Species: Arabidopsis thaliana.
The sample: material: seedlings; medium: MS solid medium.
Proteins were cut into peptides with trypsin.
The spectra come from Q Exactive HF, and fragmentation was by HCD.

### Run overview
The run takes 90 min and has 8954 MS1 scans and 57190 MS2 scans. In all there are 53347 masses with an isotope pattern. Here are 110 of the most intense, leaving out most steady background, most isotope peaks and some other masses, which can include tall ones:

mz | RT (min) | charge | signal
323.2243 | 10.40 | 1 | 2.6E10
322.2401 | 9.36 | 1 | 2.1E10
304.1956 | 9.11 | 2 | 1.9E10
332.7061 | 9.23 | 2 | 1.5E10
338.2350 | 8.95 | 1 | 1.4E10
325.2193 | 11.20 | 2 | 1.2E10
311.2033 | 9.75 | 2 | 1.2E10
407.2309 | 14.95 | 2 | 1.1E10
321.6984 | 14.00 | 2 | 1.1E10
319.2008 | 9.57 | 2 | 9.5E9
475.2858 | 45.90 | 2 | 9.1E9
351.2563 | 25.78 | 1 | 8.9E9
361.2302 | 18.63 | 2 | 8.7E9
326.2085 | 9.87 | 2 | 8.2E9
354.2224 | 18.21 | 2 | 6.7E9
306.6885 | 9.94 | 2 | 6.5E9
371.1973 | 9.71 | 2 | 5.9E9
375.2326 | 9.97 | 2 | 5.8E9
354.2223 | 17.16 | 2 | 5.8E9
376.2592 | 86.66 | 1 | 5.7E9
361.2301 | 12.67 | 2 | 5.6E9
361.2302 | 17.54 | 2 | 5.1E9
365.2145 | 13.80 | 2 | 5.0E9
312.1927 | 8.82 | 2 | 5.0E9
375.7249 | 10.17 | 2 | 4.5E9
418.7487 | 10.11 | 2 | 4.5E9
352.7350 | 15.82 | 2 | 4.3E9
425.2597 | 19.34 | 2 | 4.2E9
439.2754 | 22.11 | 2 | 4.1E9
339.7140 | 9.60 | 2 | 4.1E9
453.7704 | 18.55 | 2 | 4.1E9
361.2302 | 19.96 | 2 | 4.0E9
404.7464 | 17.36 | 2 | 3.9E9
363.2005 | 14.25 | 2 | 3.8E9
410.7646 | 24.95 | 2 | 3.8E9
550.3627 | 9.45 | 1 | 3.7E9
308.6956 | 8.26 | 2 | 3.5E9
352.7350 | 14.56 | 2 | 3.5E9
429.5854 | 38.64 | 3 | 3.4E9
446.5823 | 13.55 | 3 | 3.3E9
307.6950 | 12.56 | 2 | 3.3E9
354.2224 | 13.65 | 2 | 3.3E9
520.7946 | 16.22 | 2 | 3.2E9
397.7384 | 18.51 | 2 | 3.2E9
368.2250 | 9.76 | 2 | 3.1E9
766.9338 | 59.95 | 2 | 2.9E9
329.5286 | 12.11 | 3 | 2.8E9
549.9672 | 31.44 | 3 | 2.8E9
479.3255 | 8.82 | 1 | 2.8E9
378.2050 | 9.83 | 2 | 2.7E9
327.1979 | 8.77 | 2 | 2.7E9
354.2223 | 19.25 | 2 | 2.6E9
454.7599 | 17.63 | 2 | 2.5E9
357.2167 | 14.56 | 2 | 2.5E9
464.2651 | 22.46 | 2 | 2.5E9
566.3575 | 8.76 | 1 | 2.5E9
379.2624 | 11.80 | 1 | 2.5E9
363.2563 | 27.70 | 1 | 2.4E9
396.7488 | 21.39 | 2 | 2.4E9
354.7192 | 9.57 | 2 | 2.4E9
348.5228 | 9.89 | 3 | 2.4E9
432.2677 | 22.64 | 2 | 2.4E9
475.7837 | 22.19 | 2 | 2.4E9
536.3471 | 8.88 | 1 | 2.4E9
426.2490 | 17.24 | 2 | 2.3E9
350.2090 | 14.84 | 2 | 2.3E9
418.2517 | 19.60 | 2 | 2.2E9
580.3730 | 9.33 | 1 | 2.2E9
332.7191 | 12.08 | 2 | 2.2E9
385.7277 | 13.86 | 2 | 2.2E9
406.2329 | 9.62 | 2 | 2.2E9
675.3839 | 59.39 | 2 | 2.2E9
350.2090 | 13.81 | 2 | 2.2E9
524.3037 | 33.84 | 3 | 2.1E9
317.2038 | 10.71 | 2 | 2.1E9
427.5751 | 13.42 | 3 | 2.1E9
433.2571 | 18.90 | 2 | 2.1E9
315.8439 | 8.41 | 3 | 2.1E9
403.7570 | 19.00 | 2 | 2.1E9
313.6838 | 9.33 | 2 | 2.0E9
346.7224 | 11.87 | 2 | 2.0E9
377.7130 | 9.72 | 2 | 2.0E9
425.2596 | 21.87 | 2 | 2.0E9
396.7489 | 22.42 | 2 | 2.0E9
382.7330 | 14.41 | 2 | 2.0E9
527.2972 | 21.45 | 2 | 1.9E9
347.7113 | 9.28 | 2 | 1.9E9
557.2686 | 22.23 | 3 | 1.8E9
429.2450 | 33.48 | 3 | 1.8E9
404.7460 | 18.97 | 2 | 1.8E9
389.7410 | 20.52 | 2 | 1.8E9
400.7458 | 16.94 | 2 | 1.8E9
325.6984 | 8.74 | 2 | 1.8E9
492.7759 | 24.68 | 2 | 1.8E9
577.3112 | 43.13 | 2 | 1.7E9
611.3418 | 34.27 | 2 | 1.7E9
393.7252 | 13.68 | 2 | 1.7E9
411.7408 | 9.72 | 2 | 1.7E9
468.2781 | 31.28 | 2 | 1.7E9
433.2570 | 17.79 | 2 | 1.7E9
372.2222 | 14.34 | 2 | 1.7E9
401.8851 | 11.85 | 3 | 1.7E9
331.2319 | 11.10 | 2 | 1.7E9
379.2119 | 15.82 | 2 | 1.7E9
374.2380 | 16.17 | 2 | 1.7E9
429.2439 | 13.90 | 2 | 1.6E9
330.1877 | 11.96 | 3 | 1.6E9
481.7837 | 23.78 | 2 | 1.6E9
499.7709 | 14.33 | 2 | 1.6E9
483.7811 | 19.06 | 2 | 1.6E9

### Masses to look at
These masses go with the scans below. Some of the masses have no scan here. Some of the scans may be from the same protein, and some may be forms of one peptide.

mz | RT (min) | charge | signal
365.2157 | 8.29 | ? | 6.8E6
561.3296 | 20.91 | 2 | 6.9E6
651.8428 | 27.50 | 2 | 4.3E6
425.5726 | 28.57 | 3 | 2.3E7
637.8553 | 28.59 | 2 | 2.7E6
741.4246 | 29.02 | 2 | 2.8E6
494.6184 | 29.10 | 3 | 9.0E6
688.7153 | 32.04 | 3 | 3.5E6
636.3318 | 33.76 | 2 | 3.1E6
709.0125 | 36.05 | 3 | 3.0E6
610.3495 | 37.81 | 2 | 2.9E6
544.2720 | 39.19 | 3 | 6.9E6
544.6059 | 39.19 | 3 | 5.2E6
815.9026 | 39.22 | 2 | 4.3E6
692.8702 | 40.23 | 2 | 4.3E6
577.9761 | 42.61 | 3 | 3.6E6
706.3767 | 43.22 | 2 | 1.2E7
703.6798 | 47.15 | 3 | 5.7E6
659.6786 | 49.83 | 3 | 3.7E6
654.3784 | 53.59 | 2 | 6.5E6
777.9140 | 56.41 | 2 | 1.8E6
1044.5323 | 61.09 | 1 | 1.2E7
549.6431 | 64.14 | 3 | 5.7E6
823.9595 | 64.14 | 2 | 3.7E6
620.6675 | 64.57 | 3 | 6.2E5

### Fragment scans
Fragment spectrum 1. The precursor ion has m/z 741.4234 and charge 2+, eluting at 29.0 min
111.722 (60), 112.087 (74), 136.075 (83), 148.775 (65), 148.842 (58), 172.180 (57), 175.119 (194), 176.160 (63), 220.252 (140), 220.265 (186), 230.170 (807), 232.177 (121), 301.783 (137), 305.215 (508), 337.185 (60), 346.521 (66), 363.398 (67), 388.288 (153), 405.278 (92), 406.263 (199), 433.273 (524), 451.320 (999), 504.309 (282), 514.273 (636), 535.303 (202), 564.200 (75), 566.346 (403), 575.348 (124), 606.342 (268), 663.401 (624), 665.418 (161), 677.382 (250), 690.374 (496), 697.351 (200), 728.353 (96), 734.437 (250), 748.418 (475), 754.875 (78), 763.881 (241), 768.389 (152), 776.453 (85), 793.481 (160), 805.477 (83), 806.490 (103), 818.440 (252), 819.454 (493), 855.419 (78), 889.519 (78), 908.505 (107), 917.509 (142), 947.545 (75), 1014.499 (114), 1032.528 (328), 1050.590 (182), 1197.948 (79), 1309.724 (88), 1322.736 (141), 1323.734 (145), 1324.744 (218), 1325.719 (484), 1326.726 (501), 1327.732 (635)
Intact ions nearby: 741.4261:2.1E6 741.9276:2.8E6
Candidate peptides: {"(tmtpro)-TEAAAAPDK(tmtpro)": "99%"}
Source protein: Expressed protein (At2g30930, O80858)
Marked peaks:
451.320  y1
566.346  y2
663.401  y3
734.437  y4
805.477  y5
947.545  y7
406.263  b1
535.303  b2
606.342  b3
677.382  b4
748.418  b5
819.454  b6
305.215  whole tag

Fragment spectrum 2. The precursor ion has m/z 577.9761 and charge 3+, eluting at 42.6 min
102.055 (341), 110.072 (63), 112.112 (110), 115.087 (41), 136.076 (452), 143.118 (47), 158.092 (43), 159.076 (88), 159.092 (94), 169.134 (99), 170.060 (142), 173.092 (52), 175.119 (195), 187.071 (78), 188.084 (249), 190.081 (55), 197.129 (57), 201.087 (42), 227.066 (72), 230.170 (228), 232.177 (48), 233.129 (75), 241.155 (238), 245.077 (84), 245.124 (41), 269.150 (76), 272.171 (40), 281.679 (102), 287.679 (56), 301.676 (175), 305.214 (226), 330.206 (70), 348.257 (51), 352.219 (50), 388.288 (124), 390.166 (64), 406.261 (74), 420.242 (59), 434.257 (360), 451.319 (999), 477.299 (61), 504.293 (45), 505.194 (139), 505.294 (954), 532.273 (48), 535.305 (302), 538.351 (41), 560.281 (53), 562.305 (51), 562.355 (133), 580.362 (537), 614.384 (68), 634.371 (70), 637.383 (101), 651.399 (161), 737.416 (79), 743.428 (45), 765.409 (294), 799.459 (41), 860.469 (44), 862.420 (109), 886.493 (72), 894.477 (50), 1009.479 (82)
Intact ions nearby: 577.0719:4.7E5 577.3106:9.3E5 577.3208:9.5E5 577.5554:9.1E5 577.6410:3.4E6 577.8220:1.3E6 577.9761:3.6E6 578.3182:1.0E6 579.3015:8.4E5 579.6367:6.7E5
Candidate peptides: {"(tmtpro)-EAPYEDAAEK(tmtpro) selected as M+1": "99%"}
Source protein: Mitochondrial Rho GTPase 1 (MIRO1, Q8RXF8)
Marked peaks:
451.319  y1
580.362  y2
651.399  y3
434.257  b1
505.294  b2
765.409  b4
1009.479  b6
562.355  y2-H2O
281.679  y2-H2O^2+
634.371  y3-NH3
406.261  a1
477.299  a2
737.416  a4
159.076  internal DA-CO
173.092  internal AE-CO
187.071  internal DA
201.087  internal AE
227.066  internal ED-H2O
245.077  internal ED
390.166  internal PYE
505.194  internal PYED
102.055  E immonium
136.076  Y immonium
305.214  whole tag

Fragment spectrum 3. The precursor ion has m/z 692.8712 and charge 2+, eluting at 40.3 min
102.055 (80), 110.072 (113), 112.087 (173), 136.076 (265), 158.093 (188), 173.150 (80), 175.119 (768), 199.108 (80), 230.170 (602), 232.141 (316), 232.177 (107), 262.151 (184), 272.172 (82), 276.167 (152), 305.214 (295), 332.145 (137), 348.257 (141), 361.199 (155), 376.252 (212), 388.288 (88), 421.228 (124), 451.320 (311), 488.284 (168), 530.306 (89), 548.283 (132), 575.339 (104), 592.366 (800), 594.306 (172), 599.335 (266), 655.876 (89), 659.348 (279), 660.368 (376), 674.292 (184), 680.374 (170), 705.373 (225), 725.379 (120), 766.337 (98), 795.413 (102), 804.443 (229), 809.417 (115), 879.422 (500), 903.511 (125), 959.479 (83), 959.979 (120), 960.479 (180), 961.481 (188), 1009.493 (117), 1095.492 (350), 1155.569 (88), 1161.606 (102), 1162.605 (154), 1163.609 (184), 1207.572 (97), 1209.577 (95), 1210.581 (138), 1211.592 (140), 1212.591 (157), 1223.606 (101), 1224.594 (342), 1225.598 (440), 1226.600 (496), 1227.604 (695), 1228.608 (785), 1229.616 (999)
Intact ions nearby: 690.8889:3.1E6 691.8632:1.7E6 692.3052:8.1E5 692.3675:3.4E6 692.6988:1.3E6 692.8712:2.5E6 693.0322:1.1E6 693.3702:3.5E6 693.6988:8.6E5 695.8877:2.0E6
Candidate peptides: {"(tmtpro)-AAEEVVYSGR": "99%"}
Source protein: ATP-dependent zinc metalloprotease FTSH 9, chloroplastic (FTSH9, Q9FIM2) (or a close relative)
Marked peaks:
175.119  y1
232.141  y2
680.374  y6
809.417  y7
1009.493  y9
376.252  b1
705.373  b4
804.443  b5
903.511  b6
158.093  y1-NH3
348.257  a1
102.055  E immonium
112.087  R-NH3 immonium
136.076  Y immonium
305.214  whole tag

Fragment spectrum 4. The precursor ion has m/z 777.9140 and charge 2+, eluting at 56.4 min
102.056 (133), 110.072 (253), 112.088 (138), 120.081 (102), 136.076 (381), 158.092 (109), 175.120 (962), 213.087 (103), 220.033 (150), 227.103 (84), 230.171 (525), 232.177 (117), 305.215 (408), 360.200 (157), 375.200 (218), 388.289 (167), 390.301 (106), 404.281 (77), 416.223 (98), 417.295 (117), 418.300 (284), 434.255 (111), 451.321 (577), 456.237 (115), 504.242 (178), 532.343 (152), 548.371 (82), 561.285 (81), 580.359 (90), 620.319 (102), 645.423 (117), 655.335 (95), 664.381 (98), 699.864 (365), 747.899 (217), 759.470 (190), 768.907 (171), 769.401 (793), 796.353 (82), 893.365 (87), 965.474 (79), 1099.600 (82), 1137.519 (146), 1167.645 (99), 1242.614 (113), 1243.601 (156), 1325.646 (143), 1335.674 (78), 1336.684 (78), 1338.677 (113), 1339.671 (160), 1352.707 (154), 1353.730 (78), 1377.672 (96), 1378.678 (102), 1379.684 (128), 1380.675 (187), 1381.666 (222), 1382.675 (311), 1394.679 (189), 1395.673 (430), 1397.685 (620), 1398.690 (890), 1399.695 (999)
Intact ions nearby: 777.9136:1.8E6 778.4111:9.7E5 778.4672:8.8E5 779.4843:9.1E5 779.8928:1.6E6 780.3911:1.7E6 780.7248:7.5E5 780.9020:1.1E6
Candidate peptides: {"(tmtpro)-LNLNYEEAER": "90%"}
Source protein: Eukaryotic translation initiation factor 3 subunit E (TIF3E1, Q9C5Z3)
Marked peaks:
175.120  y1
375.200  y3
504.242  y4
796.353  y6
1137.519  y9
418.300  b1
532.343  b2
645.423  b3
759.470  b4
158.092  y1-NH3
893.365  y7-NH3
390.301  a1
768.907  precursor-H2O^2+
769.401  precursor-NH3^2+
102.056  E immonium
112.088  R-NH3 immonium
136.076  Y immonium
305.215  whole tag

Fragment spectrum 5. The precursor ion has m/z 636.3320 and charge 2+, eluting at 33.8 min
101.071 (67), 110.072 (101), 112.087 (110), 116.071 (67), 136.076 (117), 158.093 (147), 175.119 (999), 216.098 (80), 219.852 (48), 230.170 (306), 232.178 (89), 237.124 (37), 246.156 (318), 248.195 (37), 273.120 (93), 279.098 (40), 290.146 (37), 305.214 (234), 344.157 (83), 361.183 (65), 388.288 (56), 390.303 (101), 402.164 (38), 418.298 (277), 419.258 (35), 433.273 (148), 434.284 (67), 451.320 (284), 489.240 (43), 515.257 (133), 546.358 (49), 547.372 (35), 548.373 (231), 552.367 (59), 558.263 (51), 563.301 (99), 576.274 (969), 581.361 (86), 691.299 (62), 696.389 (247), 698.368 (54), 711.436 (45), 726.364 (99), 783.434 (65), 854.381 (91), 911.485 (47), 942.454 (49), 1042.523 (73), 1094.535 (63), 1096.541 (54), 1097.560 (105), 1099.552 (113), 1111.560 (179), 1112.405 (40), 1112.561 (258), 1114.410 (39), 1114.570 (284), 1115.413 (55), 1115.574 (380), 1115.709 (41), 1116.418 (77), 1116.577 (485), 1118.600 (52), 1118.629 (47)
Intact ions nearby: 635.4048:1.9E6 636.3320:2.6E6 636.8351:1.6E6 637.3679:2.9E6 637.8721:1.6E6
Candidate peptides: {"(tmtpro)-LYDSQADR": "99%"}
Source protein: Probable ubiquitin-conjugating enzyme E2 23 (UBC23, Q9ZVX1)
Marked peaks:
175.119  y1
290.146  y2
361.183  y3
489.240  y4
576.274  y5
691.299  y6
418.298  b1
581.361  b2
696.389  b3
911.485  b5
158.093  y1-NH3
273.120  y2-NH3
344.157  y3-NH3
558.263  y5-H2O
390.303  a1
216.098  internal SQ
279.098  internal YD
402.164  internal DSQA
101.071  Q immonium
112.087  R-NH3 immonium
136.076  Y immonium
305.214  whole tag

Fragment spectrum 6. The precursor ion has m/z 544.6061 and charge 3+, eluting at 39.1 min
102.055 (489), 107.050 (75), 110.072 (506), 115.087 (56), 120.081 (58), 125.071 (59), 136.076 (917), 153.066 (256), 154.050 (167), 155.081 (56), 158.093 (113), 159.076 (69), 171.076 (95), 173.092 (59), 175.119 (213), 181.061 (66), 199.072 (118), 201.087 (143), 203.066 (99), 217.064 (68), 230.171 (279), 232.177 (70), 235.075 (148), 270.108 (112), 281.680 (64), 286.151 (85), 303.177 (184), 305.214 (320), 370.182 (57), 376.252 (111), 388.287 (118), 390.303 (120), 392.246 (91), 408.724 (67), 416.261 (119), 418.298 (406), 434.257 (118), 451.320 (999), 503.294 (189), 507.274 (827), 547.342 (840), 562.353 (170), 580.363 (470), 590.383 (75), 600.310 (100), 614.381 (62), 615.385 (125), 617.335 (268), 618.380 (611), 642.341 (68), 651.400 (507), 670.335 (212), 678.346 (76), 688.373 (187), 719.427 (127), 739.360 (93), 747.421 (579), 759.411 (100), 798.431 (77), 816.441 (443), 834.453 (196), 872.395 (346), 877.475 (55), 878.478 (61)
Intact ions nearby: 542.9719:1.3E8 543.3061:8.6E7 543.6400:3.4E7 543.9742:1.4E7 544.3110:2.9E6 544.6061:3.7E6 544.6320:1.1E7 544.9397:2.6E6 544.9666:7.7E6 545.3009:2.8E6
Candidate peptides: {"(tmtpro)-SDYSDAANSIGAR selected as M+1": "99%"}
Source protein: Arogenate dehydrogenase 2, chloroplastic (TYRAAT2, Q9LMR3)
Marked peaks:
175.119  y1
303.177  y3
416.261  y4
503.294  y5
617.335  y6
688.373  y7
759.411  y8
392.246  b1
507.274  b2
670.335  b3
872.395  b5
158.093  y1-NH3
286.151  y3-NH3
600.310  y6-NH3
739.360  b4-H2O
642.341  a3
136.076  Y immonium
305.214  whole tag

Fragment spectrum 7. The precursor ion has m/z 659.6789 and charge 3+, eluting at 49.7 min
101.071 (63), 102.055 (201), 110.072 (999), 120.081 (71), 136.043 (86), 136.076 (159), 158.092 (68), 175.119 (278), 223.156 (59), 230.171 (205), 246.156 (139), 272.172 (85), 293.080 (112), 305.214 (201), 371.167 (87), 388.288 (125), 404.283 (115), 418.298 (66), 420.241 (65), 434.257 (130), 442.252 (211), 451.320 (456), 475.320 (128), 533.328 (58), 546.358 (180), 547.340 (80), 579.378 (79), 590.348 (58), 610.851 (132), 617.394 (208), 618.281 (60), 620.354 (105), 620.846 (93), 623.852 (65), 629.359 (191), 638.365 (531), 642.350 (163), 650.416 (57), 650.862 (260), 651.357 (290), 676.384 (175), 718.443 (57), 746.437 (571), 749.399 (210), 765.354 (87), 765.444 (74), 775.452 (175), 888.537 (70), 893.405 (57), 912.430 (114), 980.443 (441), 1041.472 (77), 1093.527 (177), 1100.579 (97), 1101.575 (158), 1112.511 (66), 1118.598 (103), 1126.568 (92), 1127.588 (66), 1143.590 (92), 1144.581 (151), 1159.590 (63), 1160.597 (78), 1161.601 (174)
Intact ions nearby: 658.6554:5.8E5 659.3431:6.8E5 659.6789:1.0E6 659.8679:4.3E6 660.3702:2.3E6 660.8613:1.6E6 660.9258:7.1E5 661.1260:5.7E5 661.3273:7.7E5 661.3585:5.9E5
Candidate peptides: {"(tmtpro)-VAAAEHISQFNEEAR selected as M+1": "99%"}
Source protein: WD-40 repeat-containing protein MSI4 (MSI4, O22607)
Marked peaks:
175.119  y1
246.156  y2
618.281  y5
765.354  y6
893.405  y7
980.443  y8
1093.527  y9
404.283  b1
475.320  b2
546.358  b3
617.394  b4
746.437  b5
442.252  b6^2+
158.092  y1-NH3
718.443  a5
101.071  Q immonium
102.055  E immonium
110.072  H immonium
120.081  F immonium
305.214  whole tag

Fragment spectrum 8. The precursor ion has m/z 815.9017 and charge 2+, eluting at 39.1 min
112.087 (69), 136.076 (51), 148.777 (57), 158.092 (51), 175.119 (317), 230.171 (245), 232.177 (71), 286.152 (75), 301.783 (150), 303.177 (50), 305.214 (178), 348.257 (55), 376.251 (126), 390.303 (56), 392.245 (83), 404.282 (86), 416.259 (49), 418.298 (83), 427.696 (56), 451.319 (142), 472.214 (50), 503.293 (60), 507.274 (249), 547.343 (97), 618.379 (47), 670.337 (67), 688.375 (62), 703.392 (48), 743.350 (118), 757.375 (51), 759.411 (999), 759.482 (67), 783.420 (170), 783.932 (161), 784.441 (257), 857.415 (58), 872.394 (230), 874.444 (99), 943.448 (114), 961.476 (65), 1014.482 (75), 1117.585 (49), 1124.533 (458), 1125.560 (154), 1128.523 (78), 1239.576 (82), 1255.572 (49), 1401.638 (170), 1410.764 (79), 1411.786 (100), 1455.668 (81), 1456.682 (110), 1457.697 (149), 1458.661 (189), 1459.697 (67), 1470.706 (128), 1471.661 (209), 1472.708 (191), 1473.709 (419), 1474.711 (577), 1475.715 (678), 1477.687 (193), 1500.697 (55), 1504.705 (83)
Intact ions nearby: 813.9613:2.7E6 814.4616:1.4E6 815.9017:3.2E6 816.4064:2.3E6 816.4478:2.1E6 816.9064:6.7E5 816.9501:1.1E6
Candidate peptides: {"(tmtpro)-SDYSDAANSIGAR": "99%"}
Source protein: Arogenate dehydrogenase 2, chloroplastic (TYRAAT2, Q9LMR3)
Marked peaks:
175.119  y1
303.177  y3
416.259  y4
503.293  y5
688.375  y7
759.411  y8
874.444  y9
961.476  y10
1124.533  y11
1239.576  y12
392.245  b1
507.274  b2
670.337  b3
757.375  b4
872.394  b5
943.448  b6
1014.482  b7
1128.523  b8
1456.682  b12
158.092  y1-NH3
286.152  y3-NH3
857.415  y9-NH3
112.087  R-NH3 immonium
136.076  Y immonium
305.214  whole tag
1457.697  b12 iso1

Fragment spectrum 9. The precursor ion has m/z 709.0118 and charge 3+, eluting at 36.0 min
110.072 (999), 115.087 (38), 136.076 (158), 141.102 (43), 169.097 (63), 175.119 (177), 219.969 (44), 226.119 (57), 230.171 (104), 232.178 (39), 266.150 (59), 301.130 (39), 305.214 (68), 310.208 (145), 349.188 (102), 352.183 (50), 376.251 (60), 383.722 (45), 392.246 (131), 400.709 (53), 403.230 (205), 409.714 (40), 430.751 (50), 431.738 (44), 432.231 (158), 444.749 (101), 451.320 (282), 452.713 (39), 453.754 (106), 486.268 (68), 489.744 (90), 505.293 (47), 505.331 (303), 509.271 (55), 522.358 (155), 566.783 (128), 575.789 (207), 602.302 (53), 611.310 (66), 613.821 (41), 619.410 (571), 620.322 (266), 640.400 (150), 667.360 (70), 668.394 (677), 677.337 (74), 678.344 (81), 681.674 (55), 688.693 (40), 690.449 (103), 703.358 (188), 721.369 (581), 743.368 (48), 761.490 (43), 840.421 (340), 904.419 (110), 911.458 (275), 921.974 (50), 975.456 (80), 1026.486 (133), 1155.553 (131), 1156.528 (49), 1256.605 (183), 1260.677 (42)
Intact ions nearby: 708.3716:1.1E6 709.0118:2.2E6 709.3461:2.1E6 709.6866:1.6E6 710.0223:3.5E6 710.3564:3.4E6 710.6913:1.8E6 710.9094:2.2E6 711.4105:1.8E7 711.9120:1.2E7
Candidate peptides: {"(tmtpro)-SLYHTEDAPQEM(ox)VER": "99%"}
Source protein: Eukaryotic translation initiation factor 3 subunit E (TIF3E1, Q9C5Z3)
Marked peaks:
175.119  y1
403.230  y3
904.419  y7
452.713  y7^2+
975.456  y8
392.246  b1
505.331  b2
668.394  b3
453.754  b5^2+
575.789  b7^2+
611.310  b8^2+
486.268  y4-CH4SO
743.368  y6-CH4SO
840.421  y7-CH4SO
911.458  y8-CH4SO
1026.486  y9-CH4SO
444.749  b5-H2O^2+
509.271  b6-H2O^2+
566.783  b7-H2O^2+
602.302  b8-H2O^2+
640.400  a3
141.102  internal AP-CO
169.097  internal AP
226.119  internal PQ
301.130  internal YH
110.072  H immonium
136.076  Y immonium
305.214  whole tag

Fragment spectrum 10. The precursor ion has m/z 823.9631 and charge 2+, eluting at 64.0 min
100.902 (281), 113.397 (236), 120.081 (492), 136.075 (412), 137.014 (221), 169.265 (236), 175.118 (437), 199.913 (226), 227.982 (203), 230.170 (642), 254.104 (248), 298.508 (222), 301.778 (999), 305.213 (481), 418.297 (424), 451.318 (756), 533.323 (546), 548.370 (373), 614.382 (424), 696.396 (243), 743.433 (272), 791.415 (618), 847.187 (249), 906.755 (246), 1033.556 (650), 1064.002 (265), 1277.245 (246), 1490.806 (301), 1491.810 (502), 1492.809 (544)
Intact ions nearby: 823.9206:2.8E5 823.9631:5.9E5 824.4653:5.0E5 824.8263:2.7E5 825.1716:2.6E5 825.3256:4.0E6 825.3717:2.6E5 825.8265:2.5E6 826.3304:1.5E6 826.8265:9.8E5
Candidate peptides: {"(tmtpro)-IDEELEYK(tmtpro)": "99%"}
Source protein: Subtilisin-like protease SBT1.3 (SBT1.3, Q9FLI4)
Marked peaks:
451.318  y1
614.382  y2
743.433  y3
418.297  b1
533.323  b2
791.415  b4
136.075  Y immonium
305.213  whole tag

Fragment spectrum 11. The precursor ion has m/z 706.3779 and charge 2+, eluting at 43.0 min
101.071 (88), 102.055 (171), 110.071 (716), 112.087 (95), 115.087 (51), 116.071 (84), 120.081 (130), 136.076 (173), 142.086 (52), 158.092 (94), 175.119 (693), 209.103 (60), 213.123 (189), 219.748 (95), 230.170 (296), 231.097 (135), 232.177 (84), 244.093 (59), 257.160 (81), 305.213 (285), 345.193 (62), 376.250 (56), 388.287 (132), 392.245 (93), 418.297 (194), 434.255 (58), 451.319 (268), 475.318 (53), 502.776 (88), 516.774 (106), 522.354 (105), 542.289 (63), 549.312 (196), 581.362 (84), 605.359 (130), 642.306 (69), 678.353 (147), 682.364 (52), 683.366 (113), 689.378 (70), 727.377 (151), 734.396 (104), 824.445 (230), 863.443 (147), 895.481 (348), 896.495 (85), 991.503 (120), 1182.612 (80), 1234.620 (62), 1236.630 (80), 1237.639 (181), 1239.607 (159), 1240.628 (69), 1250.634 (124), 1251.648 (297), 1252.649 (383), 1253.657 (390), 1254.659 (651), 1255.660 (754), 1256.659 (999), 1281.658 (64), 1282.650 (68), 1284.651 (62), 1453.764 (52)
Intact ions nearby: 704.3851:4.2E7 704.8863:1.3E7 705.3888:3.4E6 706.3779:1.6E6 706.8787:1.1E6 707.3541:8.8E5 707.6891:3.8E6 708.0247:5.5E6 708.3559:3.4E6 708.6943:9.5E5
Candidate peptides: {"(tmtpro)-SVNEEQFVR": "99%"}
Source protein: Transportin MOS14 (MOS14, Q8GUL2)
Marked peaks:
175.119  y1
549.312  y4
678.353  y5
392.245  b1
605.359  b3
734.396  b4
863.443  b5
991.503  b6
1237.639  b8
158.092  y1-NH3
257.160  y2-NH3
101.071  Q immonium
102.055  E immonium
112.087  R-NH3 immonium
120.081  F immonium
305.213  whole tag

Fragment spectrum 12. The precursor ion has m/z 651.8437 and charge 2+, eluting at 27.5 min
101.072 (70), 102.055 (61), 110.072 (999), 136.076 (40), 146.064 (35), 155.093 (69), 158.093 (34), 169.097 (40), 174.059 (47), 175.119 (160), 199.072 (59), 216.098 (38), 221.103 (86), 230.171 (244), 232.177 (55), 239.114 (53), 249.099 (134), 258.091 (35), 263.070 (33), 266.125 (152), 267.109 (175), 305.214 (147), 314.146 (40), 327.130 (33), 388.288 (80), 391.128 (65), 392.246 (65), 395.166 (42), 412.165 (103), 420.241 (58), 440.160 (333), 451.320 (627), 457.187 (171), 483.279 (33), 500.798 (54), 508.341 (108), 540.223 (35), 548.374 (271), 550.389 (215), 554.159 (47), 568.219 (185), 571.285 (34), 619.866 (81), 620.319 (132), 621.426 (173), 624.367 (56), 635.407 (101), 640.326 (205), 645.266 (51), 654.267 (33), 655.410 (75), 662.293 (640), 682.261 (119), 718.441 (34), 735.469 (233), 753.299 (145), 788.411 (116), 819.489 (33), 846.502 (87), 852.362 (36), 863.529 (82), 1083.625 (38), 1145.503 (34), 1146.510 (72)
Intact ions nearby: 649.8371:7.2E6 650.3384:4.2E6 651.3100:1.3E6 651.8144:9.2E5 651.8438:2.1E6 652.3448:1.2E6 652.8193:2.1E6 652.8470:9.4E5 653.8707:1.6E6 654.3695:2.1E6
Candidate peptides: {"(ac)-MEHQNAVK(tmtpro)": "99%"}
Source protein: Transportin MOS14 (MOS14, Q8GUL2)
Marked peaks:
451.320  y1
550.389  y2
621.426  y3
735.469  y4
863.529  y5
500.798  y6^2+
174.059  b1
440.160  b3
568.219  b4
682.261  b5
753.299  b6
852.362  b7
718.441  y4-NH3
846.502  y5-NH3
146.064  a1
412.165  a3
540.223  a4
654.267  a5
239.114  internal EH-CO
249.099  internal EH-H2O
266.125  internal HQ
267.109  internal EH
314.146  internal QNA
395.166  internal EHQ
101.072  Q immonium
102.055  E immonium
110.072  H immonium
305.214  whole tag

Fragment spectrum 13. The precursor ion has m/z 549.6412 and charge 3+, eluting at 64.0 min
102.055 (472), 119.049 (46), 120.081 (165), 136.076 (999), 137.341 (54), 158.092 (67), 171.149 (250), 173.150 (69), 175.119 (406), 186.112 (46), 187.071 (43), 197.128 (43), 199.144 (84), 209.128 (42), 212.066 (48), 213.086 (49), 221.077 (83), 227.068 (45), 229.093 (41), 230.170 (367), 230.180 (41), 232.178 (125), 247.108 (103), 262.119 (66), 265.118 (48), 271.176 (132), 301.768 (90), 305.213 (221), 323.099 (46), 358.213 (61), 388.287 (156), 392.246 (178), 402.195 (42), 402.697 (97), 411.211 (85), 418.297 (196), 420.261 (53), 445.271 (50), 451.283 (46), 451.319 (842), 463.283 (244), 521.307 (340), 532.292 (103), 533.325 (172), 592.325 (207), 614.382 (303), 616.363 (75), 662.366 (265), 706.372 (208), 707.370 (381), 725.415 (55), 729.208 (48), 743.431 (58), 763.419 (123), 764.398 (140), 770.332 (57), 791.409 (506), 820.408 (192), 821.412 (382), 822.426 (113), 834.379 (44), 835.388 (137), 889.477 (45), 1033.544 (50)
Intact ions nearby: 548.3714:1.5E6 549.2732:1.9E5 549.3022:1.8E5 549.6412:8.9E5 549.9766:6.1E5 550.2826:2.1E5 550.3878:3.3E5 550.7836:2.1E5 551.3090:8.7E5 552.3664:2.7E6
The same neutral mass as scan 10, in a different charge state and at about the same time. Recurring here: scan 10's b1, b2, b4, y1, y2 and y3.
Candidate peptides: {"(tmtpro)-IDEELEYK(tmtpro)": "99%"}
Source protein: Subtilisin-like protease SBT1.3 (SBT1.3, Q9FLI4)
Marked peaks:
451.319  y1
614.382  y2
743.431  y3
418.297  b1
533.325  b2
662.366  b3
791.409  b4
1033.544  b6
725.415  y3-H2O
763.419  a4
102.055  E immonium
136.076  Y immonium
305.213  whole tag

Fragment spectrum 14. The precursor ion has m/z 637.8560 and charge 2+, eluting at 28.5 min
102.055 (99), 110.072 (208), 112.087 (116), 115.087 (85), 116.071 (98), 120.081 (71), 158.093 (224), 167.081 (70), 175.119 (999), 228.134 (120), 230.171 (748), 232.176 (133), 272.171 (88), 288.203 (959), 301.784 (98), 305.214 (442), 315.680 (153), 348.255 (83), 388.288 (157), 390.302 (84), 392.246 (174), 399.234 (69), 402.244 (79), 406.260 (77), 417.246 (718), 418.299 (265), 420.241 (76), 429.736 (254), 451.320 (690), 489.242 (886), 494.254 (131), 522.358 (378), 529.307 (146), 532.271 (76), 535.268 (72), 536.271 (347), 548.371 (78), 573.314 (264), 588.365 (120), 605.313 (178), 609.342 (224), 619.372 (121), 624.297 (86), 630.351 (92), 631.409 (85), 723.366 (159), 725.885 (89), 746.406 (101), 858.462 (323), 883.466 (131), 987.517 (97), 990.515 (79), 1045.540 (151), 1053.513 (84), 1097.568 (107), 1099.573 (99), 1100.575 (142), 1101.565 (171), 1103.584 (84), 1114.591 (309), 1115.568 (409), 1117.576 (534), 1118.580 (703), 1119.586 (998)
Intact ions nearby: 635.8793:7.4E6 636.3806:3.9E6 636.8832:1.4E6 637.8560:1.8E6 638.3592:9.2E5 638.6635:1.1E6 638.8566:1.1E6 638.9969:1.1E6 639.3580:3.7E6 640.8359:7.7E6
Candidate peptides: {"(tmtpro)-SHTIDEIR": "99%"}
Source protein: 2'-phosphotransferase (EMB1067, F4IW51)
Marked peaks:
175.119  y1
288.203  y2
417.246  y3
532.271  y4
746.406  y6
883.466  y7
392.246  b1
529.307  b2
630.351  b3
858.462  b5
429.736  b5^2+
987.517  b6
494.254  b6^2+
1100.575  b7
158.093  y1-NH3
399.234  y3-H2O
102.055  E immonium
110.072  H immonium
112.087  R-NH3 immonium
305.214  whole tag

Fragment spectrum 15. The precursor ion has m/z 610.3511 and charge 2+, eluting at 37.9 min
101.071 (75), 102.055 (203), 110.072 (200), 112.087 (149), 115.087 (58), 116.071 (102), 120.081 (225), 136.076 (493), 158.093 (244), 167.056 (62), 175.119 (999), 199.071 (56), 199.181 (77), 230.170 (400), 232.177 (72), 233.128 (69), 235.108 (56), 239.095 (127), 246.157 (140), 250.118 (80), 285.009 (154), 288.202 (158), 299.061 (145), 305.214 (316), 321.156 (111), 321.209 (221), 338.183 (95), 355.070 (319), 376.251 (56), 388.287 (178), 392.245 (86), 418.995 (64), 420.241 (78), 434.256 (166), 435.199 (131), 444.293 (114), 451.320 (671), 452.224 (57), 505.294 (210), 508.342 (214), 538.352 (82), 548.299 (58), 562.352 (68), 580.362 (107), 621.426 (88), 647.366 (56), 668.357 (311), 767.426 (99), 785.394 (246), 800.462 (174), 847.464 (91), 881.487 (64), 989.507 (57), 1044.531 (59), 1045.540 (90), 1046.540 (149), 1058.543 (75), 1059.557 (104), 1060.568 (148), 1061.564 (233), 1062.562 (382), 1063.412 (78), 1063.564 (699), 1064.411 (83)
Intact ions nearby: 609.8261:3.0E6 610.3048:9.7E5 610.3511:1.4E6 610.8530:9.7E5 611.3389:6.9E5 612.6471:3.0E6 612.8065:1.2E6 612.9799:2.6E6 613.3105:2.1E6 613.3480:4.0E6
Candidate peptides: {"(tmtpro)-DQVEAVVR": "80%", "something else": "20%"}
Source protein: UDP-glycosyltransferase 79B3 (UGT79B3, Q9T081), if the peptide is right
Marked peaks:
175.119  y1
444.293  y4
800.462  y7
420.241  b1
548.299  b2
647.366  b3
158.093  y1-NH3
392.245  a1
101.071  Q immonium
102.055  E immonium
112.087  R-NH3 immonium
305.214  whole tag

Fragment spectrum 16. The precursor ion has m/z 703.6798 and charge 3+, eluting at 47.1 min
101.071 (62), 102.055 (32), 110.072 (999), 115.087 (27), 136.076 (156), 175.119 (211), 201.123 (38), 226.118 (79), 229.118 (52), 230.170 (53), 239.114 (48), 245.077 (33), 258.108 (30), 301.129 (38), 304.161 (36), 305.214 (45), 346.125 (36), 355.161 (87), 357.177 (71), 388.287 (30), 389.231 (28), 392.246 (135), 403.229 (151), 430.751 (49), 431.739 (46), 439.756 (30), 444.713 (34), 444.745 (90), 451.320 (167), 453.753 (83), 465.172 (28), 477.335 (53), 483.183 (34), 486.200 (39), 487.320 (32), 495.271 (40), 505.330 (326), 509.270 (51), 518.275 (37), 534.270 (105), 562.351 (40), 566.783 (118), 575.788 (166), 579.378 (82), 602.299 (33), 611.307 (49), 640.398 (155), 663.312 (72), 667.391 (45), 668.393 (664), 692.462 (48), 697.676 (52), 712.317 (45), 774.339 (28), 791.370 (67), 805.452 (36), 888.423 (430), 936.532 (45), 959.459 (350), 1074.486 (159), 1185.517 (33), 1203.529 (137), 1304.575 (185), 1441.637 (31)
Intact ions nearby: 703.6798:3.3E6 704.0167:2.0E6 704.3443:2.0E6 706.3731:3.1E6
Compared with scan 9, the neutral mass is about 16.00 Da lighter. The peaks in common include that scan's b1, b2, b3, b5^2+, b7^2+, b8^2+, y1 and y3. Shifted by that mass, divided by the ion's charge: that scan's y7 to 888.423, y7^2+ to 444.713, y8 to 959.459.
Candidate peptides: {"(tmtpro)-SLYHTEDAPQEMVER": "99%"}
Source protein: Eukaryotic translation initiation factor 3 subunit E (TIF3E1, Q9C5Z3)
Marked peaks:
175.119  y1
304.161  y2
403.229  y3
534.270  y4
663.312  y5
791.370  y6
888.423  y7
444.713  y7^2+
959.459  y8
1074.486  y9
1203.529  y10
1304.575  y11
1441.637  y12
392.246  b1
505.330  b2
668.393  b3
805.452  b4
453.753  b5^2+
518.275  b6^2+
575.788  b7^2+
611.307  b8^2+
774.339  y6-NH3
1185.517  y10-H2O
712.317  y12-H2O^2+
487.320  b2-H2O
444.745  b5-H2O^2+
509.270  b6-H2O^2+
566.783  b7-H2O^2+
602.299  b8-H2O^2+
477.335  a2
640.398  a3
697.676  precursor-H2O^3+
201.123  internal VE-CO
226.118  internal PQ
229.118  internal VE
239.114  internal HT
245.077  internal ED
258.108  internal QE
301.129  internal YH
346.125  internal TED
355.161  internal PQE
483.183  internal HTED
486.200  internal PQEM
101.071  Q immonium
102.055  E immonium
110.072  H immonium
136.076  Y immonium
305.214  whole tag

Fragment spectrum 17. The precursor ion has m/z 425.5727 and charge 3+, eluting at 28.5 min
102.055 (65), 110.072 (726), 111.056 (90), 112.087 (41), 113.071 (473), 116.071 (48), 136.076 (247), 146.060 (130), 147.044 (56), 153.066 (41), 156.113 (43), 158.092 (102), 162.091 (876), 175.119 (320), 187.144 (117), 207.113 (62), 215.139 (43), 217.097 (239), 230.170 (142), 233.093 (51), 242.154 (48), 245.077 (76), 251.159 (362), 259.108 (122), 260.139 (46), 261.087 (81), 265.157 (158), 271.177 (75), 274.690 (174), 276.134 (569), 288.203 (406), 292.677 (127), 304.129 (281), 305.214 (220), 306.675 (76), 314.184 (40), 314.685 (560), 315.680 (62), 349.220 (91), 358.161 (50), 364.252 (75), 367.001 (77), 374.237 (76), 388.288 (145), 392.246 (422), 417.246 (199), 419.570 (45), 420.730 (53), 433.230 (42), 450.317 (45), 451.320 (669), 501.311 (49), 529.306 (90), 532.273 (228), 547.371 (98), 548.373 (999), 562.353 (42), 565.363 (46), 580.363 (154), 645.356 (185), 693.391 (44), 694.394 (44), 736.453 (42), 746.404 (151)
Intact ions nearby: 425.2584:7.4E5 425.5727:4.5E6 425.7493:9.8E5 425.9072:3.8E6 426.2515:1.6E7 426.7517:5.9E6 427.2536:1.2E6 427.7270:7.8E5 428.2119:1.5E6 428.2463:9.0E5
The same neutral mass as scan 14, at another charge and at about the same time. Recurring here: that scan's b1, b2, y1, y2, y3, y4 and y6.
Candidate peptides: {"(tmtpro)-SHTIDEIR": "99%"}
Source protein: 2'-phosphotransferase (EMB1067, F4IW51)
Marked peaks:
175.119  y1
288.203  y2
417.246  y3
532.273  y4
645.356  y5
746.404  y6
392.246  b1
529.306  b2
265.157  b2^2+
315.680  b3^2+
158.092  y1-NH3
271.177  y2-NH3
433.230  y7-H2O^2+
306.675  b3-H2O^2+
420.730  b5-H2O^2+
364.252  a1
501.311  a2
419.570  precursor-H2O^3+
358.161  internal IDE
102.055  E immonium
110.072  H immonium
112.087  R-NH3 immonium
305.214  whole tag

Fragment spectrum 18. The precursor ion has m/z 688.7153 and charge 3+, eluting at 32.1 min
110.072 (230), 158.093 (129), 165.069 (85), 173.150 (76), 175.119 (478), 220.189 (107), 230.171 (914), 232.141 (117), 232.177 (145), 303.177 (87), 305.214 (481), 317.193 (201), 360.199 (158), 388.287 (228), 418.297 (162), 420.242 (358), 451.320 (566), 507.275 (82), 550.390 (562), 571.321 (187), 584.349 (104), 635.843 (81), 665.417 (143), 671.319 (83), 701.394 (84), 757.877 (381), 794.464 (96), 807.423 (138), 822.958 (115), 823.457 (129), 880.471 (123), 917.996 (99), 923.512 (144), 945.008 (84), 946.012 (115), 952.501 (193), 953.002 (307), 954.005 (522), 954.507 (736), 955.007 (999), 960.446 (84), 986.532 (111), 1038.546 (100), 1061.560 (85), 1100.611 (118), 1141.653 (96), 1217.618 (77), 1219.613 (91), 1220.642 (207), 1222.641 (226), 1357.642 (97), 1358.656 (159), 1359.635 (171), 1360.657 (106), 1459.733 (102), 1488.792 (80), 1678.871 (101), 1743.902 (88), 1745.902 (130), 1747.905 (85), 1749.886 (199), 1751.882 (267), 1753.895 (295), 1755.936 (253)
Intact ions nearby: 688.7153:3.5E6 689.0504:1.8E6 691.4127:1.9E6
Candidate peptides: {"(tmtpro)-DSSK(tmtpro)DEEDVK(tmtpro)": "99%"}
Source protein: Transportin MOS14 (MOS14, Q8GUL2)
Marked peaks:
451.320  y1
550.390  y2
665.417  y3
794.464  y4
923.512  y5
1038.546  y6
822.958  y9^2+
420.242  b1
507.275  b2
1141.653  b5
571.321  b5^2+
635.843  b6^2+
757.877  b8^2+
807.423  b9^2+
305.214  whole tag
823.457  y9^2+ iso1

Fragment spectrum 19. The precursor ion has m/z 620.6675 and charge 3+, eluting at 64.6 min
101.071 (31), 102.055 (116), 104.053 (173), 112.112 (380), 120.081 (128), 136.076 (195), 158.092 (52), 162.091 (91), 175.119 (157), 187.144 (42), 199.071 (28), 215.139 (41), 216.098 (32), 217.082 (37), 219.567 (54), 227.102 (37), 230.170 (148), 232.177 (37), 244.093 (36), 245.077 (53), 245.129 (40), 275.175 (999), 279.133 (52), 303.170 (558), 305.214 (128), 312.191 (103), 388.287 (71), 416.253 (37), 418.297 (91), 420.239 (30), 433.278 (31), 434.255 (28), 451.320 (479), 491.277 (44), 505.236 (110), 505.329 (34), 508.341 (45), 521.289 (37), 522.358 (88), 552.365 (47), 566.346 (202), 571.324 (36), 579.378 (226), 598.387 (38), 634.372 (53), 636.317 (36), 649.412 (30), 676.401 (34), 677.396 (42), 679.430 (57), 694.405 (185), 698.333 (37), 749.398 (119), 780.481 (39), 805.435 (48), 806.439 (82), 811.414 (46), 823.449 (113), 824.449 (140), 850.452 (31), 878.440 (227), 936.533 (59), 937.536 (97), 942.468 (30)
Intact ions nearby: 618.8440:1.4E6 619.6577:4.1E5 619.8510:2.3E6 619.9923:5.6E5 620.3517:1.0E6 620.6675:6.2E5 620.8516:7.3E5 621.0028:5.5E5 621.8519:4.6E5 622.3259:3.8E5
Candidate peptides: {"(tmtpro)-LSEDEMATIDK(tmtpro)": "99%"}
Source protein: Protein FAM91A1 (C24_LOCUS3421, A0A5S9WLU8)
Marked peaks:
451.320  y1
566.346  y2
679.430  y3
780.481  y4
418.297  b1
505.329  b2
634.372  b3
749.398  b4
878.440  b5
102.055  E immonium
104.053  M immonium
305.214  whole tag

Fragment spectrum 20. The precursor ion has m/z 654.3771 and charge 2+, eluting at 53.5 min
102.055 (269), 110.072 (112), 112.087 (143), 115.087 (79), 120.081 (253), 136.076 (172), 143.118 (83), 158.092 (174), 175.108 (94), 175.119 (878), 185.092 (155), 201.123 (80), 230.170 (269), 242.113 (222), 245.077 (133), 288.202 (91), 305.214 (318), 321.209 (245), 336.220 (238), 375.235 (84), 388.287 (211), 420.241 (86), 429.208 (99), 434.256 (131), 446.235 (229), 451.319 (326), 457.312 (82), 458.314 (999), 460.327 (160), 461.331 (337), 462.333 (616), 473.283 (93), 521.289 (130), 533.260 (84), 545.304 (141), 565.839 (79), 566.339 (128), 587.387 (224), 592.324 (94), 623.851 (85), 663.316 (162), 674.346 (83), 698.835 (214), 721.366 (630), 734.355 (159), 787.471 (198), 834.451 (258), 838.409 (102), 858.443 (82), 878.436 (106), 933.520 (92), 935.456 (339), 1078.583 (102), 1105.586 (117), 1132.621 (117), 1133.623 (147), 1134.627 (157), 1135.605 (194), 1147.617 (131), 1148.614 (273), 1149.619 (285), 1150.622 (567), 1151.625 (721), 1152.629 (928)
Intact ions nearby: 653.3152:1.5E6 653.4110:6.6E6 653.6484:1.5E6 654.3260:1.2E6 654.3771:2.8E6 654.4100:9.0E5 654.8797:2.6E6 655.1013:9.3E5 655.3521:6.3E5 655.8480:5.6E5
Candidate peptides: {"(tmtpro)-SEAEIVSLR": "99%"}
Source protein: Serine/threonine-protein kinase 52 (CBC2, Q9FGB1)
Marked peaks:
175.119  y1
288.202  y2
375.235  y3
587.387  y5
787.471  y7
521.289  b2
592.324  b3
721.366  b4
834.451  b5
933.520  b6
158.092  y1-NH3
102.055  E immonium
112.087  R-NH3 immonium
305.214  whole tag

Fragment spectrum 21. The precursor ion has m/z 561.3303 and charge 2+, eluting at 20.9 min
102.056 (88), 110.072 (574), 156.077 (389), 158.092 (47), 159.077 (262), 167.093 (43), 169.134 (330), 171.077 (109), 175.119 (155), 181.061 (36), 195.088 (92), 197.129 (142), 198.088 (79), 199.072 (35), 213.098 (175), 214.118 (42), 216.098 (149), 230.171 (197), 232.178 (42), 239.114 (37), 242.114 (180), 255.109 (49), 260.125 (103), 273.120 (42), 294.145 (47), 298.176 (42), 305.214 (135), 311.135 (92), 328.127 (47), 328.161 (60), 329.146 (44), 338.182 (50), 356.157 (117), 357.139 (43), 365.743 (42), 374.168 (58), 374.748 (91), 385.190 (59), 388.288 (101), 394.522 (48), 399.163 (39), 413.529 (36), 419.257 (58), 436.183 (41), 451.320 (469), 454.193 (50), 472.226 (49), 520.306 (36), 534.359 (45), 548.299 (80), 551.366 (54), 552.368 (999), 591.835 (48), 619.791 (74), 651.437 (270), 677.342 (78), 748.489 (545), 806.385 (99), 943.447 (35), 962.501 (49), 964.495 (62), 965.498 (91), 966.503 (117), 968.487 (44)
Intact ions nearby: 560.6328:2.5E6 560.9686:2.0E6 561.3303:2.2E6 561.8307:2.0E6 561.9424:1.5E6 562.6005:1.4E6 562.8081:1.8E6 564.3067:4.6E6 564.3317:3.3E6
Candidate peptides: {"TGTNPVTK(tmtpro)": "99%"}
Source protein: WD-40 repeat-containing protein MSI4 (MSI4, O22607)
Marked peaks:
451.320  y1
552.368  y2
651.437  y3
748.489  y4
374.748  y4^2+
159.077  b2
260.125  b3
374.168  b4
534.359  y2-H2O
365.743  y4-H2O^2+
242.114  b3-H2O
356.157  b4-H2O
357.139  b4-NH3
454.193  b5-NH3
169.134  internal PV-CO
197.129  internal PV
198.088  internal TN-H2O
216.098  internal TN
255.109  internal GTN-H2O
273.120  internal GTN
298.176  internal PVT
305.214  whole tag

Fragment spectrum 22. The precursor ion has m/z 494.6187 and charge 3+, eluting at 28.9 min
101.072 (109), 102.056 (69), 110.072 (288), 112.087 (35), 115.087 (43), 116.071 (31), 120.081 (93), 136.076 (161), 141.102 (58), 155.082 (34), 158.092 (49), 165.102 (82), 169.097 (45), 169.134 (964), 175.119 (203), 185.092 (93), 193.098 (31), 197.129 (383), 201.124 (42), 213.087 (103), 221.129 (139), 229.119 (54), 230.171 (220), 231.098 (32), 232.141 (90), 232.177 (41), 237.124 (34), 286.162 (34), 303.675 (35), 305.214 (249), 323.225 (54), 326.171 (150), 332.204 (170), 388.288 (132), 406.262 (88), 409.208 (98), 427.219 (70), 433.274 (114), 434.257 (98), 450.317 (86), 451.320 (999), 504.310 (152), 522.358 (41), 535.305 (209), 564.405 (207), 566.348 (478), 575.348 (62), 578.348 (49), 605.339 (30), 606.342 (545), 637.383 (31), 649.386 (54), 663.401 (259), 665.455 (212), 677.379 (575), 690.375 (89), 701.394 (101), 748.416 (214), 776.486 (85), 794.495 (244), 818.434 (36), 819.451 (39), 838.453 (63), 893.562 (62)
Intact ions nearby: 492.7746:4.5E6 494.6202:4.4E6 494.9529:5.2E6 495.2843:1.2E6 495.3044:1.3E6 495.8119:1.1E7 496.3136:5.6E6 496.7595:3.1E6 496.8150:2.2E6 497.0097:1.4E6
The same neutral mass as scan 1, at another charge and at about the same time. Shared peaks include that scan's b2, b3, b4, b5, b6, y1, y2 and y3.
Candidate peptides: {"(tmtpro)-TEAAAAPDK(tmtpro)": "99%"}
Source protein: Expressed protein (At2g30930, O80858)
Marked peaks:
451.320  y1
566.348  y2
663.401  y3
332.204  y3^2+
406.262  b1
535.305  b2
606.342  b3
677.379  b4
748.416  b5
819.451  b6
578.348  a3
649.386  a4
102.056  E immonium
305.214  whole tag

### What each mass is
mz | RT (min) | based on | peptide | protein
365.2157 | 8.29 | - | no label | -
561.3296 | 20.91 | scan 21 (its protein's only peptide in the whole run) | TGTNPVTK(tmtpro) | MSI4 (rests on one peptide)
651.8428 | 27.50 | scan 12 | (ac)-MEHQNAVK(tmtpro) | MOS14
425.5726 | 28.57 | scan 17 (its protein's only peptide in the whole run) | (tmtpro)-SHTIDEIR | 2'-phosphotransferase (F4IW51) (rests on one peptide)
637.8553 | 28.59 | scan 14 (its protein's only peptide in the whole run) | (tmtpro)-SHTIDEIR | 2'-phosphotransferase (F4IW51) (rests on one peptide)
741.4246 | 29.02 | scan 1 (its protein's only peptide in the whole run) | (tmtpro)-TEAAAAPDK(tmtpro) | Expressed protein (O80858) (rests on one peptide)
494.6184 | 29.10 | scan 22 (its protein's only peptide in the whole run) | (tmtpro)-TEAAAAPDK(tmtpro) | Expressed protein (O80858) (rests on one peptide)
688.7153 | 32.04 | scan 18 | (tmtpro)-DSSK(tmtpro)DEEDVK(tmtpro) | MOS14
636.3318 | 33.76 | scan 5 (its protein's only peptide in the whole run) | (tmtpro)-LYDSQADR | UBC23 (rests on one peptide)
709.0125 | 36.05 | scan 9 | (tmtpro)-SLYHTEDAPQEM(ox)VER | TIF3E1
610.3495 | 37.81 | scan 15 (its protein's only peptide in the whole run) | (tmtpro)-DQVEAVVR (uncertain) | UGT79B3, if the peptide is right (rests on one peptide)
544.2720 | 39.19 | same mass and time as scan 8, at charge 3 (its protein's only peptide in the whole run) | (tmtpro)-SDYSDAANSIGAR | TYRAAT2 (rests on one peptide)
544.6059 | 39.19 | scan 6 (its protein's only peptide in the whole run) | (tmtpro)-SDYSDAANSIGAR selected as M+1 | TYRAAT2 (rests on one peptide)
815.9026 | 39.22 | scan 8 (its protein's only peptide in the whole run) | (tmtpro)-SDYSDAANSIGAR | TYRAAT2 (rests on one peptide)
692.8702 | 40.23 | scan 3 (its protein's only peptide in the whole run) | (tmtpro)-AAEEVVYSGR | FTSH9 (or a close relative) (rests on one peptide)
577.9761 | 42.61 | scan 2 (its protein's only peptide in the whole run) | (tmtpro)-EAPYEDAAEK(tmtpro) selected as M+1 | MIRO1 (rests on one peptide)
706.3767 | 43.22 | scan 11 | (tmtpro)-SVNEEQFVR | MOS14
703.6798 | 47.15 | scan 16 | (tmtpro)-SLYHTEDAPQEMVER | TIF3E1
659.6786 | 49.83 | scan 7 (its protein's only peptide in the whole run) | (tmtpro)-VAAAEHISQFNEEAR selected as M+1 | MSI4 (rests on one peptide)
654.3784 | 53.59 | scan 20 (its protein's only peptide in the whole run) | (tmtpro)-SEAEIVSLR | CBC2 (rests on one peptide)
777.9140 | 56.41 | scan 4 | (tmtpro)-LNLNYEEAER | TIF3E1
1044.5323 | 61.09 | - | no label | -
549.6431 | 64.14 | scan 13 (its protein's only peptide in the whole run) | (tmtpro)-IDEELEYK(tmtpro) | SBT1.3 (rests on one peptide)
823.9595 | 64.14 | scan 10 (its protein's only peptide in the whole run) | (tmtpro)-IDEELEYK(tmtpro) | SBT1.3 (rests on one peptide)
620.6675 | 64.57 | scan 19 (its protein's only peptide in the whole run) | (tmtpro)-LSEDEMATIDK(tmtpro) | Protein FAM91A1 (A0A5S9WLU8) (rests on one peptide)

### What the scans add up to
- Scans 4, 9 and 16: 2 peptides of Eukaryotic translation initiation factor 3 subunit E (TIF3E1, Q9C5Z3). These scans cover residues 64-78 and 369-378 of its 441 residues.
- Scans 7 and 21: 2 peptides of WD-40 repeat-containing protein MSI4 (MSI4, O22607). These scans cover residues 137-151 and 324-331 of its 507 residues.
- Scans 11, 12 and 18: 3 peptides of Transportin MOS14 (MOS14, Q8GUL2). These scans cover residues 1-8, 281-290 and 824-832 of its 958 residues.